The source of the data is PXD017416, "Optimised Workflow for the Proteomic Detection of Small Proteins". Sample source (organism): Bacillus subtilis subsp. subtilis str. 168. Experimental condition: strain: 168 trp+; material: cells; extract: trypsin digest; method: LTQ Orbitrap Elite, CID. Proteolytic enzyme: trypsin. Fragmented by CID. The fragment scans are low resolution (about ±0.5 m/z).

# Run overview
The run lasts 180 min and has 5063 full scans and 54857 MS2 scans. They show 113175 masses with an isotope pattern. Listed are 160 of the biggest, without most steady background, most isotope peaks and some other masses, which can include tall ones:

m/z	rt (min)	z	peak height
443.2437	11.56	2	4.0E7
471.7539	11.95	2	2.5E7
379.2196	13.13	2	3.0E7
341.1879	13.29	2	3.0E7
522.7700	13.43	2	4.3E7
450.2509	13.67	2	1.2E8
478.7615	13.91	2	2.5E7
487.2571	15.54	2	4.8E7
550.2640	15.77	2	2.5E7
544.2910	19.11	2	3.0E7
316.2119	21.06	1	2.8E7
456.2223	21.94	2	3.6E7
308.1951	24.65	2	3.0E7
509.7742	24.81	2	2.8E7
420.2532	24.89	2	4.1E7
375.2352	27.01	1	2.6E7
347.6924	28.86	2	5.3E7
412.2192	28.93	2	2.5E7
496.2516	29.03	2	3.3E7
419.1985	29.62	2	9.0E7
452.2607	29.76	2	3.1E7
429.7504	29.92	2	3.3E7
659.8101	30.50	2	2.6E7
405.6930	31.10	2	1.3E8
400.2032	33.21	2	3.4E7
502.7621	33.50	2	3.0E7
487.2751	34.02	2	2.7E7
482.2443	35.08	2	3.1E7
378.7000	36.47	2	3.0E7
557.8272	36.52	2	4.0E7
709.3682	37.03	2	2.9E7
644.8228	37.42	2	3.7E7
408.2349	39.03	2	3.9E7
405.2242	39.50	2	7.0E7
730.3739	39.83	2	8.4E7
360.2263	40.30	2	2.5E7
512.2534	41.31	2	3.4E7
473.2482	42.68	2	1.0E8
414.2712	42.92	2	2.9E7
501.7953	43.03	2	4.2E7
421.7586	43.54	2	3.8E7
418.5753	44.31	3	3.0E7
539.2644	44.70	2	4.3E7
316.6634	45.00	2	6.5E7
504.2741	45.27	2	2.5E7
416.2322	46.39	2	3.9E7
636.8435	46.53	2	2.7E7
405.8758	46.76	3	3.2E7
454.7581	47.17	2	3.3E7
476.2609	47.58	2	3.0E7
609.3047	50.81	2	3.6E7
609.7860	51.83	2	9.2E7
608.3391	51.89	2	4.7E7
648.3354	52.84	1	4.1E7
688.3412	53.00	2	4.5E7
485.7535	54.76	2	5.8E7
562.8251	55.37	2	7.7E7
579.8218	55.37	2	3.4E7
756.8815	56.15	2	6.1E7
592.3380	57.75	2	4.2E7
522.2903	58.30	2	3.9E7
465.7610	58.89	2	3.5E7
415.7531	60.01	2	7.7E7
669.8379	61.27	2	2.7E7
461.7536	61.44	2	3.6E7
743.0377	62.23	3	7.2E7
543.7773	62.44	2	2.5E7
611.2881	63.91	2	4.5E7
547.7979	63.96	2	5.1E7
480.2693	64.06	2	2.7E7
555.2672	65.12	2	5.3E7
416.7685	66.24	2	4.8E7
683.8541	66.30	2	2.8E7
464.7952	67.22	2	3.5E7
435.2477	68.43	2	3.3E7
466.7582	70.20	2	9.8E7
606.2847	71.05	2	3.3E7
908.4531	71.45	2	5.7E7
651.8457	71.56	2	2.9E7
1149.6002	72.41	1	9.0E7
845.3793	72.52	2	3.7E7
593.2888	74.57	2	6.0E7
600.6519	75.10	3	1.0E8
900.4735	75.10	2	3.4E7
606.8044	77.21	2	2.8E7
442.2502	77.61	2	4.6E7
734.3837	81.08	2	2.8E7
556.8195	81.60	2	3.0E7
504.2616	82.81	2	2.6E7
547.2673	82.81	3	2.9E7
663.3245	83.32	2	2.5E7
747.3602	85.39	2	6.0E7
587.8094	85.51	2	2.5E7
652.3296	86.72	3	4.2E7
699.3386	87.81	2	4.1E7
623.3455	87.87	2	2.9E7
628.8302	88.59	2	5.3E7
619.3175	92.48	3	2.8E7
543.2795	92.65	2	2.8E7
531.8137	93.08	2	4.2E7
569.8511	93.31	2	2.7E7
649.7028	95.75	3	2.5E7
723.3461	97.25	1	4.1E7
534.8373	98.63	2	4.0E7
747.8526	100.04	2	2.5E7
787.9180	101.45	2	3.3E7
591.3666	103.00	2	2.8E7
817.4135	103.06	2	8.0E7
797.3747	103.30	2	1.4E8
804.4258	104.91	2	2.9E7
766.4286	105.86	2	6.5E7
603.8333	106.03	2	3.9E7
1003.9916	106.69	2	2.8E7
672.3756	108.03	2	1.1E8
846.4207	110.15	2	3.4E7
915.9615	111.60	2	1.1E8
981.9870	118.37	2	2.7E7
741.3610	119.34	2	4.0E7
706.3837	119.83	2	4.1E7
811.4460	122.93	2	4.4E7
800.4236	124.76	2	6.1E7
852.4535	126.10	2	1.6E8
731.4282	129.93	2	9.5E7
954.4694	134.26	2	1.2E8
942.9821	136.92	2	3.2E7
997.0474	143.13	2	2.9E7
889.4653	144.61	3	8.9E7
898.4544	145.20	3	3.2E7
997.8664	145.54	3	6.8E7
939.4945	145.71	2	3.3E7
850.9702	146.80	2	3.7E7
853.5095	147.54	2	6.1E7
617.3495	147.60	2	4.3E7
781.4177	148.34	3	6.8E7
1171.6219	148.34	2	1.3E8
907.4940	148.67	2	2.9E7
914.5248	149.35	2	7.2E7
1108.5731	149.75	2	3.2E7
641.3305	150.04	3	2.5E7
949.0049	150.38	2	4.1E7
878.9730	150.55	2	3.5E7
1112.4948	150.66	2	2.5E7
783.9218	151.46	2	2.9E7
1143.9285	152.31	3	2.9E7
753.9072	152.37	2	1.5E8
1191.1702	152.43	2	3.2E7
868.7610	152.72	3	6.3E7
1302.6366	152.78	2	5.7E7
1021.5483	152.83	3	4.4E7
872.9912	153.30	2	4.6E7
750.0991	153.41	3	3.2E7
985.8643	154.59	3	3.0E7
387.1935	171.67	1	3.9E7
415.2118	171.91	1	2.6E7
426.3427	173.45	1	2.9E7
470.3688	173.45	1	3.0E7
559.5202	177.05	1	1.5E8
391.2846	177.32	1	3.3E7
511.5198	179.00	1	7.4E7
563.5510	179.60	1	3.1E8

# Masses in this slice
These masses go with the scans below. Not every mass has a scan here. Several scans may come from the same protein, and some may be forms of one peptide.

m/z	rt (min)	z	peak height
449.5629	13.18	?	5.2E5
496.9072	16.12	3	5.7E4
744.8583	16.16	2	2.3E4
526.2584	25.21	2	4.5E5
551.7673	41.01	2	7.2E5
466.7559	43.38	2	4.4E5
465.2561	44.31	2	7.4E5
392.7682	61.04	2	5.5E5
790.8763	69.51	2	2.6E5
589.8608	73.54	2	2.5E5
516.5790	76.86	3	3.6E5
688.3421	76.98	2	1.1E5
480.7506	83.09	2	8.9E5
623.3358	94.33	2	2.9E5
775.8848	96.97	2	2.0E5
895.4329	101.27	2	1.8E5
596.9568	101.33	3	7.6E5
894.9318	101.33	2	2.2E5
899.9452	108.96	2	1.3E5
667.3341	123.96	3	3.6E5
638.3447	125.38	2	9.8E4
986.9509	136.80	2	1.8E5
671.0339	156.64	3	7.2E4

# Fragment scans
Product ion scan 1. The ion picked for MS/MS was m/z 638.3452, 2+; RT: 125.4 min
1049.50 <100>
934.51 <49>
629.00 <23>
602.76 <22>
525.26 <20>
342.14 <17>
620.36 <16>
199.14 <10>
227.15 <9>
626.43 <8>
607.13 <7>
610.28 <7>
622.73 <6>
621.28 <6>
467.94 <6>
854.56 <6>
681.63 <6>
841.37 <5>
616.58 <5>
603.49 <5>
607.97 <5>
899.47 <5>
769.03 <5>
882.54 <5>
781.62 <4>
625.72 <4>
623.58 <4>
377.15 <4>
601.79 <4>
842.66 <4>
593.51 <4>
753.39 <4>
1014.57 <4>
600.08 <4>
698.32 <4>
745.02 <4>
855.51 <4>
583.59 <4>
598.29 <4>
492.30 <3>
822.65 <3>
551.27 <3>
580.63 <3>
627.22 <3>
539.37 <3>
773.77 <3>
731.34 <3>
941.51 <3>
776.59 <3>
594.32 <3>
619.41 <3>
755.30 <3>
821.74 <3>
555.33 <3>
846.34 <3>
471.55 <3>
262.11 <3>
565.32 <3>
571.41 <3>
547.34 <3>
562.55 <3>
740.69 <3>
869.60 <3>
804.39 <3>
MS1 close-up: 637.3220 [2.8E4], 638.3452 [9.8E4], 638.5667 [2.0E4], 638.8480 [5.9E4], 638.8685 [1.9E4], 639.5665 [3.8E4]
Ranking:
1. LIDPSIFLDDK: 0.90
Source protein: Uncharacterized protein YdhJ (ydhJ, O05502)
Peak identities: 199.14 -> a2 | 227.15 -> b2 | 262.11 -> y2 | 342.14 -> b3 | 377.15 -> y3 | 525.26 -> y9++ | 620.36 -> y5-NH3 | 629.00 -> prec-H2O++ | 899.47 -> b8 | 934.51 -> y8 | 1014.57 -> b9 | 1049.50 -> y9

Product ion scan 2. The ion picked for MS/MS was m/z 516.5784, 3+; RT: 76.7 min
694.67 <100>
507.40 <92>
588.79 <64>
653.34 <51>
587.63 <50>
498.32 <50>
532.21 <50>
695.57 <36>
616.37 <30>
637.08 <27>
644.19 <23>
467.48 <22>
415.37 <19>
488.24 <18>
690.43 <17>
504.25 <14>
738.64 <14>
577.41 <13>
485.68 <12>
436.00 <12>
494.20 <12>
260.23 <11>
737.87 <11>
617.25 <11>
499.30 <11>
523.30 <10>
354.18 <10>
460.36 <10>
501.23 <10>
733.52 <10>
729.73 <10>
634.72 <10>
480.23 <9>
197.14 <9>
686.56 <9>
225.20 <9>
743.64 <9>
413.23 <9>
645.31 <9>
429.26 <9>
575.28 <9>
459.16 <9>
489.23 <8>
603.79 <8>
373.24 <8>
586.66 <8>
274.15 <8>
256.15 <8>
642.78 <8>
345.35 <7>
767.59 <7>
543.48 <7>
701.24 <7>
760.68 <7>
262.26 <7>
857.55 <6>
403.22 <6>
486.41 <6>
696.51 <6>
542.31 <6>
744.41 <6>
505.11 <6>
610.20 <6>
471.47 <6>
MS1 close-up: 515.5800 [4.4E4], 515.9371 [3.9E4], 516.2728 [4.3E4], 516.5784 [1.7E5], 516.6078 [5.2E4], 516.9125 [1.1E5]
Ranking: unassigned

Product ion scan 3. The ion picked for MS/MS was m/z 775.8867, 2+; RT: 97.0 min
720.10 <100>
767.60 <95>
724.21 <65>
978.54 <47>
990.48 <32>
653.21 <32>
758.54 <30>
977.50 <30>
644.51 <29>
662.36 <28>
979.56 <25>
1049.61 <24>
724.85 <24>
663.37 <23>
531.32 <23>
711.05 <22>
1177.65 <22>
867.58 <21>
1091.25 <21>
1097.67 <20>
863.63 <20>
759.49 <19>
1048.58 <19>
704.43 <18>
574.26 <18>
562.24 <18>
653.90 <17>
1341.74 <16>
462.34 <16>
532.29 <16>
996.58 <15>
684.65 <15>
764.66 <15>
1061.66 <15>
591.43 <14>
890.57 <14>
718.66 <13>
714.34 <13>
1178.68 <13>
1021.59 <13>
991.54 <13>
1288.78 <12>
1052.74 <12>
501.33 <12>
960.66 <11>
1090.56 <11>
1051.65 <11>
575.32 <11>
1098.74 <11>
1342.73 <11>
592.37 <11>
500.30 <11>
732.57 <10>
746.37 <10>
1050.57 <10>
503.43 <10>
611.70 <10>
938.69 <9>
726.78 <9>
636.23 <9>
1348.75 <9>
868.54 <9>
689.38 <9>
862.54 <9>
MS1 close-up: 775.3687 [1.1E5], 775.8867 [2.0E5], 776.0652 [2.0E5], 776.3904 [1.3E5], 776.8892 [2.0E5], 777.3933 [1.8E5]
Ranking:
1. VFQQADSLMNELR: 0.99
Source protein: Amicoumacin kinase (amiN, O34640)
Peak identities: 503.43 -> b4 | 531.32 -> y4 | 574.26 -> b5 | 653.21 -> y11++ | 662.36 -> y5 | 689.38 -> b6 | 862.54 -> y7 | 977.50 -> y8 | 1048.58 -> y9

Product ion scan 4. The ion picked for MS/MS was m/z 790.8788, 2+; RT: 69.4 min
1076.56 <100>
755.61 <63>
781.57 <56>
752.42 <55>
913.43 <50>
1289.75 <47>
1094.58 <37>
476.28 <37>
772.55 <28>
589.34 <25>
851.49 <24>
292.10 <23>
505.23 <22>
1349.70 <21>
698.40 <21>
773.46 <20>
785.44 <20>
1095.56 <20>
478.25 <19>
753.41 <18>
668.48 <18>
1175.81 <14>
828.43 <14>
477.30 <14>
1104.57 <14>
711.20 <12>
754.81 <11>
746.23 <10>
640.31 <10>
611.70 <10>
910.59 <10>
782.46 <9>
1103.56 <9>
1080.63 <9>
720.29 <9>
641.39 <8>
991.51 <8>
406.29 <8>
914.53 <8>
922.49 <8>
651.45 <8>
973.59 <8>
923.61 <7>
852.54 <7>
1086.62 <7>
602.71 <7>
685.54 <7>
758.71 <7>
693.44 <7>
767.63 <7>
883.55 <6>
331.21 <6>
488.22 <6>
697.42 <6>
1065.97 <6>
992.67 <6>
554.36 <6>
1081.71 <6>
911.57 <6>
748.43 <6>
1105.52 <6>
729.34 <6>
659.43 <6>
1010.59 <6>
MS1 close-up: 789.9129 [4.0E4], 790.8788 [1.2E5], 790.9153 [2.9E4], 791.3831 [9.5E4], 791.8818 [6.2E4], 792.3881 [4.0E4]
Ranking:
1. YQNVYQSGYFVGR: 0.99
Source protein: Sucrose-6-phosphate hydrolase (sacA, P07819)
Peak identities: 292.10 -> b2 | 331.21 -> y3 | 406.29 -> b3 | 478.25 -> y4 | 488.22 -> b4-NH3 | 505.23 -> b4 | 640.31 -> a5 | 651.45 -> b5-NH3 | 668.48 -> b5 | 698.40 -> y6 | 781.57 -> prec-H2O++ | 785.44 -> y7 | 883.55 -> b7 | 913.43 -> y8 | 914.53 -> y8 isotope | 922.49 -> b8-H2O | 1076.56 -> y9 | 1086.62 -> b9-NH3 | 1103.56 -> b9 | 1175.81 -> y10 | 1289.75 -> y11 | 1349.70 -> b11

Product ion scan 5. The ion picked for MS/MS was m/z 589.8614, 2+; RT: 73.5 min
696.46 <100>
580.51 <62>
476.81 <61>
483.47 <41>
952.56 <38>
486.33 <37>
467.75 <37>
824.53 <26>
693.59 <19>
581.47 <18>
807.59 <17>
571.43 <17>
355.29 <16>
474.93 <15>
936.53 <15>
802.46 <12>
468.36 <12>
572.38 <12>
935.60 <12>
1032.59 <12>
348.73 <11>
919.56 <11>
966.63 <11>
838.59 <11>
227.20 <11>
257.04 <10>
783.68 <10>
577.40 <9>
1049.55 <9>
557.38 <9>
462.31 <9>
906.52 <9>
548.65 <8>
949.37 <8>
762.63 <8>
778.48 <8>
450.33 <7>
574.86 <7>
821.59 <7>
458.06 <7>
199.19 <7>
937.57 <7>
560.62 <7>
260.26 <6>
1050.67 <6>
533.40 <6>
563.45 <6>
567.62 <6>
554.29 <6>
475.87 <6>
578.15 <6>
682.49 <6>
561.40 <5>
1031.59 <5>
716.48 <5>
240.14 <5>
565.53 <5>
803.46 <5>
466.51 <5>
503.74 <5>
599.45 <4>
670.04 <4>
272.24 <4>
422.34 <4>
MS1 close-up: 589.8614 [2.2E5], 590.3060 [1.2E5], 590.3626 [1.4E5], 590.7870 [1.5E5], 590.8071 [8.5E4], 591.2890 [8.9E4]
Ranking:
1. LIQQPLPELK: 0.99
Source protein: Sucrose-6-phosphate hydrolase (sacA, P07819)
Peak identities: 199.19 -> a2 | 227.20 -> b2 | 260.26 -> y2 | 348.73 -> y6++ | 355.29 -> b3 | 468.36 -> y4-H2O | 476.81 -> y8++ | 483.47 -> b4 | 486.33 -> y4 | 533.40 -> y9++ | 563.45 -> b5-NH3 | 599.45 -> y5 | 693.59 -> b6 | 696.46 -> y6 | 807.59 -> y7-NH3 | 824.53 -> y7 | 919.56 -> b8 | 935.60 -> y8-NH3 | 952.56 -> y8 | 1032.59 -> b9

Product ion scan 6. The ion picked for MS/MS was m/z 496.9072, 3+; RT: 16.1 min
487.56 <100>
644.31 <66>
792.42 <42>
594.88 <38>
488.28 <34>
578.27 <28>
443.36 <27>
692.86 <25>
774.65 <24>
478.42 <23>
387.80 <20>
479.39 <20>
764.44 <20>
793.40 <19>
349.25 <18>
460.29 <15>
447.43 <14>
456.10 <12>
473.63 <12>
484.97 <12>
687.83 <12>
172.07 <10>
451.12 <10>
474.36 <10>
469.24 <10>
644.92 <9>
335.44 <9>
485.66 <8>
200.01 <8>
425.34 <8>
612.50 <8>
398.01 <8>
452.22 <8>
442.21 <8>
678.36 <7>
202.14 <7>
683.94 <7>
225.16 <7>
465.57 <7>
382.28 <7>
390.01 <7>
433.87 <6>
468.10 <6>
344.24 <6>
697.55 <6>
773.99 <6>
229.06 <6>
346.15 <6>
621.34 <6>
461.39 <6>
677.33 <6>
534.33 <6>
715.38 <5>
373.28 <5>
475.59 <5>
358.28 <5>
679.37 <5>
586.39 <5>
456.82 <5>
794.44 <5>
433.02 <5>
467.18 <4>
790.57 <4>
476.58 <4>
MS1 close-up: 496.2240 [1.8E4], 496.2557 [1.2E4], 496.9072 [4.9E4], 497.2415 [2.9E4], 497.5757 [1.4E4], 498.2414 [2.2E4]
Ranking:
1. NSVNHYPVSNETK: 0.99
Source protein: Uncharacterized protein YhzB (yhzB, O31588)
Peak identities: 202.14 -> b2 | 349.25 -> b6-H2O++ | 358.28 -> b6++ | 387.80 -> y7++ | 447.43 -> b8-H2O++ | 456.10 -> b8++ | 469.24 -> y8++ | 534.33 -> b5-H2O | 578.27 -> y5 | 594.88 -> y10++ | 621.34 -> b11++ | 644.31 -> y11++ | 677.33 -> y6 | 687.83 -> y12++ | 715.38 -> b6

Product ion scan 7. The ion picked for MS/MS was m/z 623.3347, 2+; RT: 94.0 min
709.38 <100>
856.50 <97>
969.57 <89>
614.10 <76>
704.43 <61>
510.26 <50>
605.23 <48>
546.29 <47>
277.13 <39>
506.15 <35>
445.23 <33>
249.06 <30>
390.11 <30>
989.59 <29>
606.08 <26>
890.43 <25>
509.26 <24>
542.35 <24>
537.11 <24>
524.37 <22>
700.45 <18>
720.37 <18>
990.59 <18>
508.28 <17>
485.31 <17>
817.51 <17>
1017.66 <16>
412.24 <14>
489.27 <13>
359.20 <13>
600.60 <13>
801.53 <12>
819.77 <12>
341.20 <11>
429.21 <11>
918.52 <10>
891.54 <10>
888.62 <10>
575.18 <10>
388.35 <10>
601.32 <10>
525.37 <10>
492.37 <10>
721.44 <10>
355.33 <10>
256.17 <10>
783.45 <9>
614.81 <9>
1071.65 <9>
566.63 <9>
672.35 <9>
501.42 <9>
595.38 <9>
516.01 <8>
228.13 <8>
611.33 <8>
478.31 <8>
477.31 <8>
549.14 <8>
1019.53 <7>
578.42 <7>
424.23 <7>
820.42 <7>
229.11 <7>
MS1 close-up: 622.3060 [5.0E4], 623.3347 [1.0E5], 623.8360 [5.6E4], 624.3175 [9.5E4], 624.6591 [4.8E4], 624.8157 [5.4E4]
Ranking:
1. LYLFYTGNVR: 0.99
Source protein: Sucrose-6-phosphate hydrolase (sacA, P07819)
Peak identities: 249.06 -> a2 | 256.17 -> y2-H2O | 277.13 -> b2 | 355.33 -> y6++ | 388.35 -> y3 | 390.11 -> b3 | 445.23 -> y4 | 485.31 -> y8++ | 509.26 -> a4 | 537.11 -> b4 | 546.29 -> y5 | 614.10 -> prec-H2O++ | 700.45 -> b5 | 709.38 -> y6 | 783.45 -> b6-H2O | 801.53 -> b6 | 856.50 -> y7 | 969.57 -> y8 | 1071.65 -> b9

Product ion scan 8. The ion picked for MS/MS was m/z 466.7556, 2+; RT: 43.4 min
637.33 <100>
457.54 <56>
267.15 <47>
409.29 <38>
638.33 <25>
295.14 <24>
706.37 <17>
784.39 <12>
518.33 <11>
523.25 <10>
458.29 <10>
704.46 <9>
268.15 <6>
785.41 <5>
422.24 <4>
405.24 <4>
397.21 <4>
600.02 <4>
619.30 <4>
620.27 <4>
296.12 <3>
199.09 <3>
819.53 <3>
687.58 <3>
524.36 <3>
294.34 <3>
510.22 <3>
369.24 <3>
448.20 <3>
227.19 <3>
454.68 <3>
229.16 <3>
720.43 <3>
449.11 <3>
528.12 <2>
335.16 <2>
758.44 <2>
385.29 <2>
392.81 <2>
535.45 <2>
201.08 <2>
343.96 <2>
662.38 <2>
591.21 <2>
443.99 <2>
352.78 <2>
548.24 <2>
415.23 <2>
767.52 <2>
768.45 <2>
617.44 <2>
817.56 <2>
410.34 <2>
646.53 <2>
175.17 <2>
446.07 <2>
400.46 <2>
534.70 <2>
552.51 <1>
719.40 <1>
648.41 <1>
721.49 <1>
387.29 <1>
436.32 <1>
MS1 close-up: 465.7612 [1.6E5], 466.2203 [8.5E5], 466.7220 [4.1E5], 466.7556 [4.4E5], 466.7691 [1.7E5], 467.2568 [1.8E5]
Ranking:
1. LDSVITER: 0.99
Source protein: Uncharacterized protein YhzB (yhzB, O31588)
Peak identities: 201.08 -> a2 | 229.16 -> b2 | 397.21 -> b4-H2O | 405.24 -> y3 | 457.54 -> prec-H2O++ | 510.22 -> b5-H2O | 518.33 -> y4 | 704.46 -> y6 | 758.44 -> b7 | 819.53 -> y7

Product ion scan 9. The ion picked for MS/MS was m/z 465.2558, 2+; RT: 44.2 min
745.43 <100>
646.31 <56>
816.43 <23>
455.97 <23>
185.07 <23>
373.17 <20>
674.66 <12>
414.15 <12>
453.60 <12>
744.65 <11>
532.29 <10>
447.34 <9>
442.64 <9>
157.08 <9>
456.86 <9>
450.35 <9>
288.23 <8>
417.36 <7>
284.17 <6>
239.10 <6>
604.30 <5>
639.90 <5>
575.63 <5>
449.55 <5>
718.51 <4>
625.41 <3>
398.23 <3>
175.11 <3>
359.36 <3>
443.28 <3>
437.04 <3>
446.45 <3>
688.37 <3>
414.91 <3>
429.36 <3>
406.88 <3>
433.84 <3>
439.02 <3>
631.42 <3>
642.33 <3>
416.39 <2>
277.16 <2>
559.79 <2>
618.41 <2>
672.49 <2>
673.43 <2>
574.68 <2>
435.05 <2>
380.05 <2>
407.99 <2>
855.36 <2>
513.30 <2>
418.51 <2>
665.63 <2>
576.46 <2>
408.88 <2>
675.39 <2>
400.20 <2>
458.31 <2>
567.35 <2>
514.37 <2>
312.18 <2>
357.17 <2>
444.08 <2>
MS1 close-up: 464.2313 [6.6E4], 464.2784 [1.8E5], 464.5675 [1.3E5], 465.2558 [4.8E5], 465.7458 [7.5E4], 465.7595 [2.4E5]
Ranking:
1. IAVNDELR: 0.99
Source protein: Ribosomal RNA small subunit methyltransferase H (rsmH, Q07876)
Peak identities: 157.08 -> y1-H2O or a2 | 175.11 -> y1 | 185.07 -> b2 | 284.17 -> b3 | 288.23 -> y2 | 373.17 -> y6++ | 398.23 -> b4 | 417.36 -> y3 | 418.51 -> y3 isotope | 513.30 -> b5 | 532.29 -> y4 | 642.33 -> b6 | 646.31 -> y5 | 745.43 -> y6 | 816.43 -> y7

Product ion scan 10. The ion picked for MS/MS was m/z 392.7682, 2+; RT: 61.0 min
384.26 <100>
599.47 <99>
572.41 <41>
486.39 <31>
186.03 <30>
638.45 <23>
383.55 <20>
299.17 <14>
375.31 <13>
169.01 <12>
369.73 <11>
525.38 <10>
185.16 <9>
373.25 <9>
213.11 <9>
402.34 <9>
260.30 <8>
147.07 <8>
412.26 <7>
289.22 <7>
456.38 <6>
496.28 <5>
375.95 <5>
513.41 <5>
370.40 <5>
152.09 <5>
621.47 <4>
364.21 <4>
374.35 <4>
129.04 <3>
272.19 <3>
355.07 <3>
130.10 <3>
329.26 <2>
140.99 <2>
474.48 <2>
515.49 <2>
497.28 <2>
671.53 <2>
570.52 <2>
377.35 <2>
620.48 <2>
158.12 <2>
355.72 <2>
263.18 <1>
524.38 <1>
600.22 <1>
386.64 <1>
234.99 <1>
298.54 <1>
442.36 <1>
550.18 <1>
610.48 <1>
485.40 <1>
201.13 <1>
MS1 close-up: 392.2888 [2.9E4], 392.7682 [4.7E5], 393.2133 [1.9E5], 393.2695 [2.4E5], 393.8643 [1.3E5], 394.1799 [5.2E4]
Ranking:
1. GQLILIK: 0.99
Source protein: Ribosomal RNA small subunit methyltransferase H (rsmH, Q07876)
Peak identities: 129.04 -> y1-H2O | 147.07 -> y1 | 169.01 -> b2-NH3 | 186.03 -> b2 | 260.30 -> y2 | 299.17 -> b3 | 373.25 -> y3 | 383.55 -> prec-H2O++ | 412.26 -> b4 | 486.39 -> y4 | 525.38 -> b5 | 599.47 -> y5 | 621.47 -> b6-NH3 | 638.45 -> b6

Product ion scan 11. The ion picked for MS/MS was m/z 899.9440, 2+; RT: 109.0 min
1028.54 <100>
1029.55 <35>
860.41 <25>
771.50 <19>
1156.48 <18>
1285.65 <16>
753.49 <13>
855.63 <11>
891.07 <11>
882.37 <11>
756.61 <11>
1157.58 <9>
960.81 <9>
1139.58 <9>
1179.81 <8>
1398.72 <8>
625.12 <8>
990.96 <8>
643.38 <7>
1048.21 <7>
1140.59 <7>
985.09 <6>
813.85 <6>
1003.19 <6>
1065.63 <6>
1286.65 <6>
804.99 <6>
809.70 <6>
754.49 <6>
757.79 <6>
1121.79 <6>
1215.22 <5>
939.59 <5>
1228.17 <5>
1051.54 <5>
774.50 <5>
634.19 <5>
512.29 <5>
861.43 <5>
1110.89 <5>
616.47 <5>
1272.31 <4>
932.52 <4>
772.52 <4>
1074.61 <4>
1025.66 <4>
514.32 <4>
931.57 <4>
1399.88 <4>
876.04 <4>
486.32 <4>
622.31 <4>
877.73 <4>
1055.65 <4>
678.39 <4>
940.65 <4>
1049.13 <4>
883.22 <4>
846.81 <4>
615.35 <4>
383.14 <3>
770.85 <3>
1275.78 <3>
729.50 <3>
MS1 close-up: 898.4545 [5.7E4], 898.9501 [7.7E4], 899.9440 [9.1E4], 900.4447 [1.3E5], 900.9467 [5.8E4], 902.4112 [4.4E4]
Ranking:
1. WTLLEQPAPELC[Carbamidomethyl]ADR: 0.99
Source protein: Uncharacterized protein YdhJ (ydhJ, O05502)
Peak identities: 486.32 -> a4 | 514.32 -> b4 | 615.35 -> a5 | 643.38 -> b5 | 753.49 -> b6-H2O | 756.61 -> y13++ | 771.50 -> b6 | 772.52 -> b6 isotope | 860.41 -> y7 | 861.43 -> y7 isotope | 891.07 -> prec-H2O++ | 931.57 -> y8 | 939.59 -> b8 | 940.65 -> b8 isotope | 1028.54 -> y9 | 1029.55 -> y9 isotope | 1139.58 -> y10-NH3 | 1140.59 -> y10-NH3 isotope | 1156.48 -> y10 | 1157.58 -> y10 isotope | 1285.65 -> y11 | 1286.65 -> y11 isotope | 1398.72 -> y12 | 1399.88 -> y12 isotope

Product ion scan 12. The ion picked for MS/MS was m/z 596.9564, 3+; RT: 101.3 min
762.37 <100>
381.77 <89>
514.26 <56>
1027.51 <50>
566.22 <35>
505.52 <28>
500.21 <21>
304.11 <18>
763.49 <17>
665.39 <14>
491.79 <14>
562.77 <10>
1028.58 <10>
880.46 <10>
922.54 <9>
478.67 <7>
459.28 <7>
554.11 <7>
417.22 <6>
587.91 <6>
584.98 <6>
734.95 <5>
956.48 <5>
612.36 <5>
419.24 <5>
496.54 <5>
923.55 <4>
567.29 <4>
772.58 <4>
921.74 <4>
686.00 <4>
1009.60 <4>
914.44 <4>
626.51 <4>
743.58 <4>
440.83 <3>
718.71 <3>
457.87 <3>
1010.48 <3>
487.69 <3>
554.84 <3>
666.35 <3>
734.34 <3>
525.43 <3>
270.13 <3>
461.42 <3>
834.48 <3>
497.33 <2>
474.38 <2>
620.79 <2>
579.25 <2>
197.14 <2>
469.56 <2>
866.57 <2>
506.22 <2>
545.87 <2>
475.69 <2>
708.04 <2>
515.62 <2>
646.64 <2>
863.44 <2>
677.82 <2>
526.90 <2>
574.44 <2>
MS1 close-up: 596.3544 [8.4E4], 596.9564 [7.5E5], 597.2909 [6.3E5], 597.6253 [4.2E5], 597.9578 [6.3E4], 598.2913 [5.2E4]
Ranking:
1. FDIHLSENAPVFDER: 0.99
Source protein: SPbeta prophage-derived uncharacterized protein YopJ (yopJ, O31928)
Peak identities: 304.11 -> y2 | 381.77 -> y6++ | 417.22 -> y7++ | 419.24 -> y3 | 474.38 -> y8++ | 505.52 -> b9-H2O++ | 514.26 -> b9++ | 562.77 -> b10++ | 566.22 -> y4 | 567.29 -> y4 isotope | 612.36 -> b11++ | 665.39 -> y5 | 666.35 -> y5 isotope | 686.00 -> b12++ | 743.58 -> b13++ | 762.37 -> y6 | 763.49 -> y6 isotope | 956.48 -> b8 | 1027.51 -> b9 | 1028.58 -> b9 isotope

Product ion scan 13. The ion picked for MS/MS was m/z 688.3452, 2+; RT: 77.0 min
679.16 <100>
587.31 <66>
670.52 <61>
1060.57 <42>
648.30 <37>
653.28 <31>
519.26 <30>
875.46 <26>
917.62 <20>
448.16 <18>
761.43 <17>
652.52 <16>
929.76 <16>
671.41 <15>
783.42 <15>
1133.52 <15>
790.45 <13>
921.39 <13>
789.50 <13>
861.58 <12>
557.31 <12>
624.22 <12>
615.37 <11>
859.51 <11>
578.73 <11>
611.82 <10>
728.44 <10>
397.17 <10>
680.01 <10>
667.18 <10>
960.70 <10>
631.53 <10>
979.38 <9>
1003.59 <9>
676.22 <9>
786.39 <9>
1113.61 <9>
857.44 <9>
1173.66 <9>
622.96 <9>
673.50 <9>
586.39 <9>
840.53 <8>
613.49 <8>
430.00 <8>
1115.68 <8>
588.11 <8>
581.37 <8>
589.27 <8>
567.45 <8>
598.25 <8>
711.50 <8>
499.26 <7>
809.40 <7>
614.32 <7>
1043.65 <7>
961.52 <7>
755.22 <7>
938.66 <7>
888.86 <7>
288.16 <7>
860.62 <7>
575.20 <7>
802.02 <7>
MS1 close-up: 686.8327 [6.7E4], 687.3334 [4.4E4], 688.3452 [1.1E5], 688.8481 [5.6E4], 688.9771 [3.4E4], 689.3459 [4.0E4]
Ranking:
1. AMIGQNLEAC[Carbamidomethyl]LR: 0.99
Source protein: tRNA(Met) cytidine acetate ligase (tmcAL, O34513)
Peak identities: 448.16 -> y3 | 519.26 -> y4 | 587.31 -> y10++ | 598.25 -> b6-NH3 | 615.37 -> b6 | 648.30 -> y5 | 653.28 -> y11++ | 679.16 -> prec-H2O++ | 711.50 -> b7-NH3 | 728.44 -> b7 | 761.43 -> y6 | 857.44 -> b8 | 875.46 -> y7 | 1003.59 -> y8 | 1043.65 -> y9-NH3 | 1060.57 -> y9 | 1173.66 -> y10

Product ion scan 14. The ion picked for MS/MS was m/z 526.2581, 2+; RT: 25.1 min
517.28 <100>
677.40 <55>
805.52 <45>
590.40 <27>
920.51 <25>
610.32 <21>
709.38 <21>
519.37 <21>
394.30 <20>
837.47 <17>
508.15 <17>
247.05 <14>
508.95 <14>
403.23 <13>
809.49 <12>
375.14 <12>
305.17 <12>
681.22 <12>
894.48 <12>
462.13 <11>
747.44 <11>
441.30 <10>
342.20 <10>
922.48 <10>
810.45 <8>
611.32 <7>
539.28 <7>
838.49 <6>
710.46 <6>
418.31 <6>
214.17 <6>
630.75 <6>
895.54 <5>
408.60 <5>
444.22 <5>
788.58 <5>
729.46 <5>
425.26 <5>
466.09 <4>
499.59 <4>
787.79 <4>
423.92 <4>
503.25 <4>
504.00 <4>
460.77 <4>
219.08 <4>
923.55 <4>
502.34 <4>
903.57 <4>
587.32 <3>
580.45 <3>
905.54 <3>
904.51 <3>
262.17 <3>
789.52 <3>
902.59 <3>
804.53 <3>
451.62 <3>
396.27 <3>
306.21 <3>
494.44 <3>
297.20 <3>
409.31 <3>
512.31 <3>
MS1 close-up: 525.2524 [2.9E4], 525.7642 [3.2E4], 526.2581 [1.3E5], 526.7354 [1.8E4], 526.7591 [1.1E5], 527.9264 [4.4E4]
Ranking:
1. MDQSATLSAK: 0.99
Source protein: Ribosomal RNA small subunit methyltransferase H (rsmH, Q07876)
Peak identities: 219.08 -> a2 | 247.05 -> b2 | 305.17 -> y3 | 375.14 -> b3 | 394.30 -> y8-H2O++ | 403.23 -> y8++ | 418.31 -> y4 | 444.22 -> b4-H2O | 460.77 -> y9++ | 462.13 -> b4 | 502.34 -> y5-NH3 | 517.28 -> prec-H2O++ | 519.37 -> y5 | 590.40 -> y6 | 677.40 -> y7 | 747.44 -> b7 | 805.52 -> y8 | 905.54 -> b9 | 920.51 -> y9

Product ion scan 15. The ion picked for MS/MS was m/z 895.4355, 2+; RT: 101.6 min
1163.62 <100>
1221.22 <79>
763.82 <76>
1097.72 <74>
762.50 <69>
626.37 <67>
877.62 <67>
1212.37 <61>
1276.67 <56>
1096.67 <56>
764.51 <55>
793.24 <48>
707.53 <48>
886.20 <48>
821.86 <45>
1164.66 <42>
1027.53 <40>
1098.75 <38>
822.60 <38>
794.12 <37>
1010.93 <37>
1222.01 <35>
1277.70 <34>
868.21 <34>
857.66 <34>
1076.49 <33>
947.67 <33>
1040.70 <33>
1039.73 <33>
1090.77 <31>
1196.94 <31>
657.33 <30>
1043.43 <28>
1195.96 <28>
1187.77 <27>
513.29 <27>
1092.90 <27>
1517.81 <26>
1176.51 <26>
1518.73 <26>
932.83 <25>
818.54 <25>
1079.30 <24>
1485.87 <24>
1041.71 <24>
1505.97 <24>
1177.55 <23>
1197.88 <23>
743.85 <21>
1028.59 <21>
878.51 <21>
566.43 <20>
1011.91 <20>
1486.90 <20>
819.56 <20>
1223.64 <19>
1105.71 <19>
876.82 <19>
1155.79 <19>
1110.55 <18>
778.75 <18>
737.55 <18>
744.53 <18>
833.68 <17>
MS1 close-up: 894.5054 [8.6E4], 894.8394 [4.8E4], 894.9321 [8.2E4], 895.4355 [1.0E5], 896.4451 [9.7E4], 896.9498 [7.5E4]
Ranking:
1. FDIHLSENAPVFDER selected as M+1: 0.99
Source protein: SPbeta prophage-derived uncharacterized protein YopJ (yopJ, O31928)
Peak identities: 513.29 -> b4 | 566.43 -> y4 | 626.37 -> b5 | 707.53 -> y12++ | 762.50 -> y6 | 886.20 -> prec-H2O++ | 947.67 -> y8 | 1027.53 -> b9 | 1028.59 -> b9 isotope | 1076.49 -> y9 | 1163.62 -> y10 | 1164.66 -> y10 isotope | 1223.64 -> b11 | 1276.67 -> y11 | 1277.70 -> y11 isotope | 1485.87 -> b13 | 1486.90 -> b13 isotope

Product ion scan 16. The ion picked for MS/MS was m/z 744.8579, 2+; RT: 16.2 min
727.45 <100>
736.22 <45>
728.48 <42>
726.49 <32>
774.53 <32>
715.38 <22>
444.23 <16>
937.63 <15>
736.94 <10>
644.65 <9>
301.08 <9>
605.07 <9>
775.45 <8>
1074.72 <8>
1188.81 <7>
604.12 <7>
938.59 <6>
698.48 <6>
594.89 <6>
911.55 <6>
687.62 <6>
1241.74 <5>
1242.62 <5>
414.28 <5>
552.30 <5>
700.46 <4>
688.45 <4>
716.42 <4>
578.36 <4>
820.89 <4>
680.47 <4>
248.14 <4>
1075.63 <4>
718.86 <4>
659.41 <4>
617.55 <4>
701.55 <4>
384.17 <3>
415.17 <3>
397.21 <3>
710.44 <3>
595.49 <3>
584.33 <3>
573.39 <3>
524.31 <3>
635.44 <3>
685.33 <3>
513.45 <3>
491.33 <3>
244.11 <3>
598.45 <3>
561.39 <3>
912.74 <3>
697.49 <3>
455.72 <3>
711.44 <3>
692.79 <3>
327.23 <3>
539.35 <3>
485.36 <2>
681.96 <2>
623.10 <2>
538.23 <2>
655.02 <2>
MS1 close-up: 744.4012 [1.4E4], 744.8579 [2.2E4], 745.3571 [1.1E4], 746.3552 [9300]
Same neutral mass as scan 6, at another charge and at about the same time. Shared peaks include scan 6's b6, y5 and y11++.
Ranking:
1. NSVNHYPVSNETK: 0.99
Source protein: Uncharacterized protein YhzB (yhzB, O31588)
Peak identities: 248.14 -> y2 | 301.08 -> b3 | 397.21 -> b4-H2O | 491.33 -> y4 | 524.31 -> a5 | 552.30 -> b5 | 561.39 -> y5-NH3 | 578.36 -> y5 | 644.65 -> y11++ | 659.41 -> y6-H2O | 697.49 -> b6-H2O | 698.48 -> b6-NH3 | 715.38 -> b6 | 716.42 -> b6 isotope | 736.22 -> prec-H2O++ | 774.53 -> y7 | 775.45 -> y7 isotope | 911.55 -> b8 | 912.74 -> b8 isotope | 937.63 -> y8 | 938.59 -> y8 isotope | 1074.72 -> y9 | 1075.63 -> y9 isotope | 1188.81 -> y10 | 1241.74 -> b11 | 1242.62 -> b11 isotope

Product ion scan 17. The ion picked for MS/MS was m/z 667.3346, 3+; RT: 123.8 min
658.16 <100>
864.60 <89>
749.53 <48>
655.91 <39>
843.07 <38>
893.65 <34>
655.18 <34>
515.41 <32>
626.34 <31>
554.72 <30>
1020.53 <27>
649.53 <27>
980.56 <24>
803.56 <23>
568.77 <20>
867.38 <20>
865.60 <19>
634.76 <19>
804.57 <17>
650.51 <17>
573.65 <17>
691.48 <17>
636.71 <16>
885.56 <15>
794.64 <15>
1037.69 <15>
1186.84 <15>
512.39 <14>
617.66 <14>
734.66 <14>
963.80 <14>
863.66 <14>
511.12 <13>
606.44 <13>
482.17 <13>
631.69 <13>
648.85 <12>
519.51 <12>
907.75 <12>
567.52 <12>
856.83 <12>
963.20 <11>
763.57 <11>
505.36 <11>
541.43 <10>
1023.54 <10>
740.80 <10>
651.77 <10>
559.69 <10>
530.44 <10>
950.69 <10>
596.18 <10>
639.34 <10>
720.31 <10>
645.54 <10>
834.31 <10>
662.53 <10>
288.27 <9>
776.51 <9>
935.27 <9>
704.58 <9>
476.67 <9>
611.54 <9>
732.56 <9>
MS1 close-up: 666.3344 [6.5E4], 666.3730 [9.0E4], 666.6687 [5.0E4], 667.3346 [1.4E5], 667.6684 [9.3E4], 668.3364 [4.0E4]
Ranking:
1. WEDLHGEIGVDSFNLLR: 0.99
Source protein: SPbeta prophage-derived uncharacterized protein YopJ (yopJ, O31928)
Peak identities: 288.27 -> y2 | 511.12 -> y9++ | 515.41 -> y4 | 519.51 -> b9++ | 567.52 -> y10++ | 568.77 -> b10++ | 626.34 -> b11++ | 662.53 -> y5 | 749.53 -> y6 | 843.07 -> y15++ | 864.60 -> y7 | 865.60 -> y7 isotope | 867.38 -> b7 | 907.75 -> y16++ | 980.56 -> b8 | 1020.53 -> y9

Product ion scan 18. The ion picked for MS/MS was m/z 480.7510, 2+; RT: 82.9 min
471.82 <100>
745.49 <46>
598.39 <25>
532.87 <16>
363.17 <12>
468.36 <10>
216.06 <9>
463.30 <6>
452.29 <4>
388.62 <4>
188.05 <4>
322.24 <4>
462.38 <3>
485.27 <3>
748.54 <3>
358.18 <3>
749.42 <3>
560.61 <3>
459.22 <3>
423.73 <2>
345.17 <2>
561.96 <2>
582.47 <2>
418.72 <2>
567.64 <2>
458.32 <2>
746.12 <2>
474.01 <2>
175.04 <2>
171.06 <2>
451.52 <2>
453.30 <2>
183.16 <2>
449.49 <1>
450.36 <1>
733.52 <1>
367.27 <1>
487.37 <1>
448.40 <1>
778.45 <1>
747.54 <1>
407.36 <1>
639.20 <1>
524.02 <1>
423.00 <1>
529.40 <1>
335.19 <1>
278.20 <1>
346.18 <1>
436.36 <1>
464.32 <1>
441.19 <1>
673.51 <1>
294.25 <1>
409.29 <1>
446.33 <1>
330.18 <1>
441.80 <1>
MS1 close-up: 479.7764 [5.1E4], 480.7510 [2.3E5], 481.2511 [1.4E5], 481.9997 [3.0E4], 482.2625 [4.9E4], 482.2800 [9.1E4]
Ranking:
1. NTFLYFR: 0.99
Source protein: SPbeta prophage-derived uncharacterized protein YopJ (yopJ, O31928)
Peak identities: 188.05 -> a2 | 216.06 -> b2 | 322.24 -> y2 | 345.17 -> b3-H2O | 363.17 -> b3 | 423.73 -> y6++ | 458.32 -> b4-H2O | 459.22 -> b4-NH3 | 468.36 -> y3-NH3 | 471.82 -> prec-H2O++ | 485.27 -> y3 | 598.39 -> y4 | 745.49 -> y5

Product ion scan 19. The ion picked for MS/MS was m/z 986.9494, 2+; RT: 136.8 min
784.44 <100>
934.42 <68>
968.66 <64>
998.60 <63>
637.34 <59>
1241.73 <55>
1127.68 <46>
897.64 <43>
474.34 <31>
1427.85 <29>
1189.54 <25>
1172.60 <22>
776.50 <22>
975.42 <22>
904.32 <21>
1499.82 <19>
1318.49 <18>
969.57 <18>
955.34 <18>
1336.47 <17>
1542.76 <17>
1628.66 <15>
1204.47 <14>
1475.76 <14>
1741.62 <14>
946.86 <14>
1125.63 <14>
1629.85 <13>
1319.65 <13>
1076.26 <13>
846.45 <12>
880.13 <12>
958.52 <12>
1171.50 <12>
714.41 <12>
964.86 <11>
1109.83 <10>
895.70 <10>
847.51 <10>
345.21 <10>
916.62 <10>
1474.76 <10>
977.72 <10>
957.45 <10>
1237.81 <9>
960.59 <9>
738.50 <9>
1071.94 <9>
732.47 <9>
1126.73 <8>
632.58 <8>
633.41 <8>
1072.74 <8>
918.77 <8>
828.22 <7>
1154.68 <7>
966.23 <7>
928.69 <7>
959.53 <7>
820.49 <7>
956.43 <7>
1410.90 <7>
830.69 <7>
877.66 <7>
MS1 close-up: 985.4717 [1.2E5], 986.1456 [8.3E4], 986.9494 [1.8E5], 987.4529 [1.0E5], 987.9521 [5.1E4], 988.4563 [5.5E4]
Ranking:
1. VDESDWNETLFYELGR: 0.99
Source protein: Amicoumacin kinase (amiN, O34640)
Peak identities: 345.21 -> y3 | 474.34 -> y4 | 637.34 -> y5 | 714.41 -> b6-H2O or y11++ | 732.47 -> b6 | 784.44 -> y6 | 828.22 -> b7-H2O | 846.45 -> b7 | 880.13 -> y14++ | 897.64 -> y7 | 928.69 -> y15-H2O++ | 957.45 -> b8-H2O | 958.52 -> b8-NH3 | 959.53 -> b8-NH3 isotope | 975.42 -> b8 | 998.60 -> y8 | 1076.26 -> b9 | 1127.68 -> y9 | 1171.50 -> b10-H2O | 1172.60 -> b10-NH3 | 1189.54 -> b10 | 1241.73 -> y10 | 1318.49 -> b11-H2O | 1336.47 -> b11 | 1410.90 -> y11-NH3 | 1427.85 -> y11 | 1499.82 -> b12 | 1542.76 -> y12 | 1628.66 -> b13 | 1741.62 -> b14

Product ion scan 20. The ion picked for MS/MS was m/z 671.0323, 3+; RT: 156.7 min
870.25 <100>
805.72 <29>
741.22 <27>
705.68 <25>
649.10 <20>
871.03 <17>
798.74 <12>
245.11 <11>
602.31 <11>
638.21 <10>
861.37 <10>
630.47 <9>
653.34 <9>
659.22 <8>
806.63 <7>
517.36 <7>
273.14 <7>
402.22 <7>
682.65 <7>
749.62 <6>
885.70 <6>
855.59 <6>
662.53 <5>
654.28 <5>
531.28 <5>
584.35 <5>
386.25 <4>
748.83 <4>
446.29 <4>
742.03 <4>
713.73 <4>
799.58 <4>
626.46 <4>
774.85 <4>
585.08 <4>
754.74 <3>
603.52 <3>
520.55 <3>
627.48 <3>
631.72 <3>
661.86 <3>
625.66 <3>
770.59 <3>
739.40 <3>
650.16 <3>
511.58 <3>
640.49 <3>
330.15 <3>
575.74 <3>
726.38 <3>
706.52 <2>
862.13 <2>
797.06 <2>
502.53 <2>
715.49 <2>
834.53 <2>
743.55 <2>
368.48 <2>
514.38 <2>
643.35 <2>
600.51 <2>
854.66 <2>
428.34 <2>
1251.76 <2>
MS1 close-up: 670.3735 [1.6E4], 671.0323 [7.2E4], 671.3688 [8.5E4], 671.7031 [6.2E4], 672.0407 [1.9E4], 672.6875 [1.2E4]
Ranking:
1. [Delta:H(2)C(2)]-VFEEALEQAIEVLKPGGR: 0.85
Source protein: Ribosomal RNA small subunit methyltransferase H (rsmH, Q07876)
Peak identities: 245.11 -> a2 | 273.14 -> b2 | 386.25 -> y4 | 402.22 -> b3 | 514.38 -> y5 | 520.55 -> y10++ | 531.28 -> b4 | 602.31 -> b5 | 643.35 -> b11++ | 649.10 -> y12++ | 705.68 -> y13++ | 715.49 -> b6 | 741.22 -> y14++ | 749.62 -> b13++ | 805.72 -> y15++ | 855.59 -> y8 | 870.25 -> y16++

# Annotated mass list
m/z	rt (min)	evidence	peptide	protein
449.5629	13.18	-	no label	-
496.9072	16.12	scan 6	NSVNHYPVSNETK	yhzB
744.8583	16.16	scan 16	NSVNHYPVSNETK	yhzB
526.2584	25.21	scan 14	MDQSATLSAK	rsmH
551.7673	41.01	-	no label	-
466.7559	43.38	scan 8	LDSVITER	yhzB
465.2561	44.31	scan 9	IAVNDELR	rsmH
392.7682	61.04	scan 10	GQLILIK	rsmH
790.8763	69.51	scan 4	YQNVYQSGYFVGR	sacA
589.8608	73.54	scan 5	LIQQPLPELK	sacA
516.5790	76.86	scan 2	no label	-
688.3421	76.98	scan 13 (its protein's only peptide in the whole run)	AMIGQNLEAC[Carbamidomethyl]LR	tmcAL (rests on one peptide)
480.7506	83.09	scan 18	NTFLYFR	yopJ
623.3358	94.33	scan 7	LYLFYTGNVR	sacA
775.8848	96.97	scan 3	VFQQADSLMNELR	amiN
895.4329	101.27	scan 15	FDIHLSENAPVFDER selected as M+1	yopJ
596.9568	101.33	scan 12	FDIHLSENAPVFDER	yopJ
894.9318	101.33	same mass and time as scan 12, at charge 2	FDIHLSENAPVFDER	yopJ
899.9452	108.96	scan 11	WTLLEQPAPELC[Carbamidomethyl]ADR	ydhJ
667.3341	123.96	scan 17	WEDLHGEIGVDSFNLLR	yopJ
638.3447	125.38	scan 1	LIDPSIFLDDK	ydhJ
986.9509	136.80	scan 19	VDESDWNETLFYELGR	amiN
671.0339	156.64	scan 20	[Delta:H(2)C(2)]-VFEEALEQAIEVLKPGGR	rsmH

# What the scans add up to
- Scans 1 and 11: 2 peptides of Uncharacterized protein YdhJ (ydhJ, O05502). These scans cover residues 133-147 and 282-292 of its 325 residues.
- Scans 3 and 19: 2 peptides of Amicoumacin kinase (amiN, O34640). These scans cover residues 120-135 and 178-190 of its 336 residues.
- Scans 4, 5 and 7: 3 peptides of Sucrose-6-phosphate hydrolase (sacA, P07819). These scans cover residues 113-122, 247-259 and 334-343 of its 479 residues.
- Scans 6, 8 and 16: 2 peptides of Uncharacterized protein YhzB (yhzB, O31588). These scans cover residues 5-12 and 153-165 of its 207 residues.
- Scans 9, 10, 14 and 20: 4 peptides of Ribosomal RNA small subunit methyltransferase H (rsmH, Q07876). These scans cover residues 70-76, 127-136 and 211-236 of its 311 residues.
- Scans 12, 15, 17 and 18: 3 peptides of SPbeta prophage-derived uncharacterized protein YopJ (yopJ, O31928). These scans cover residues 3-26 and 56-70 of its 138 residues.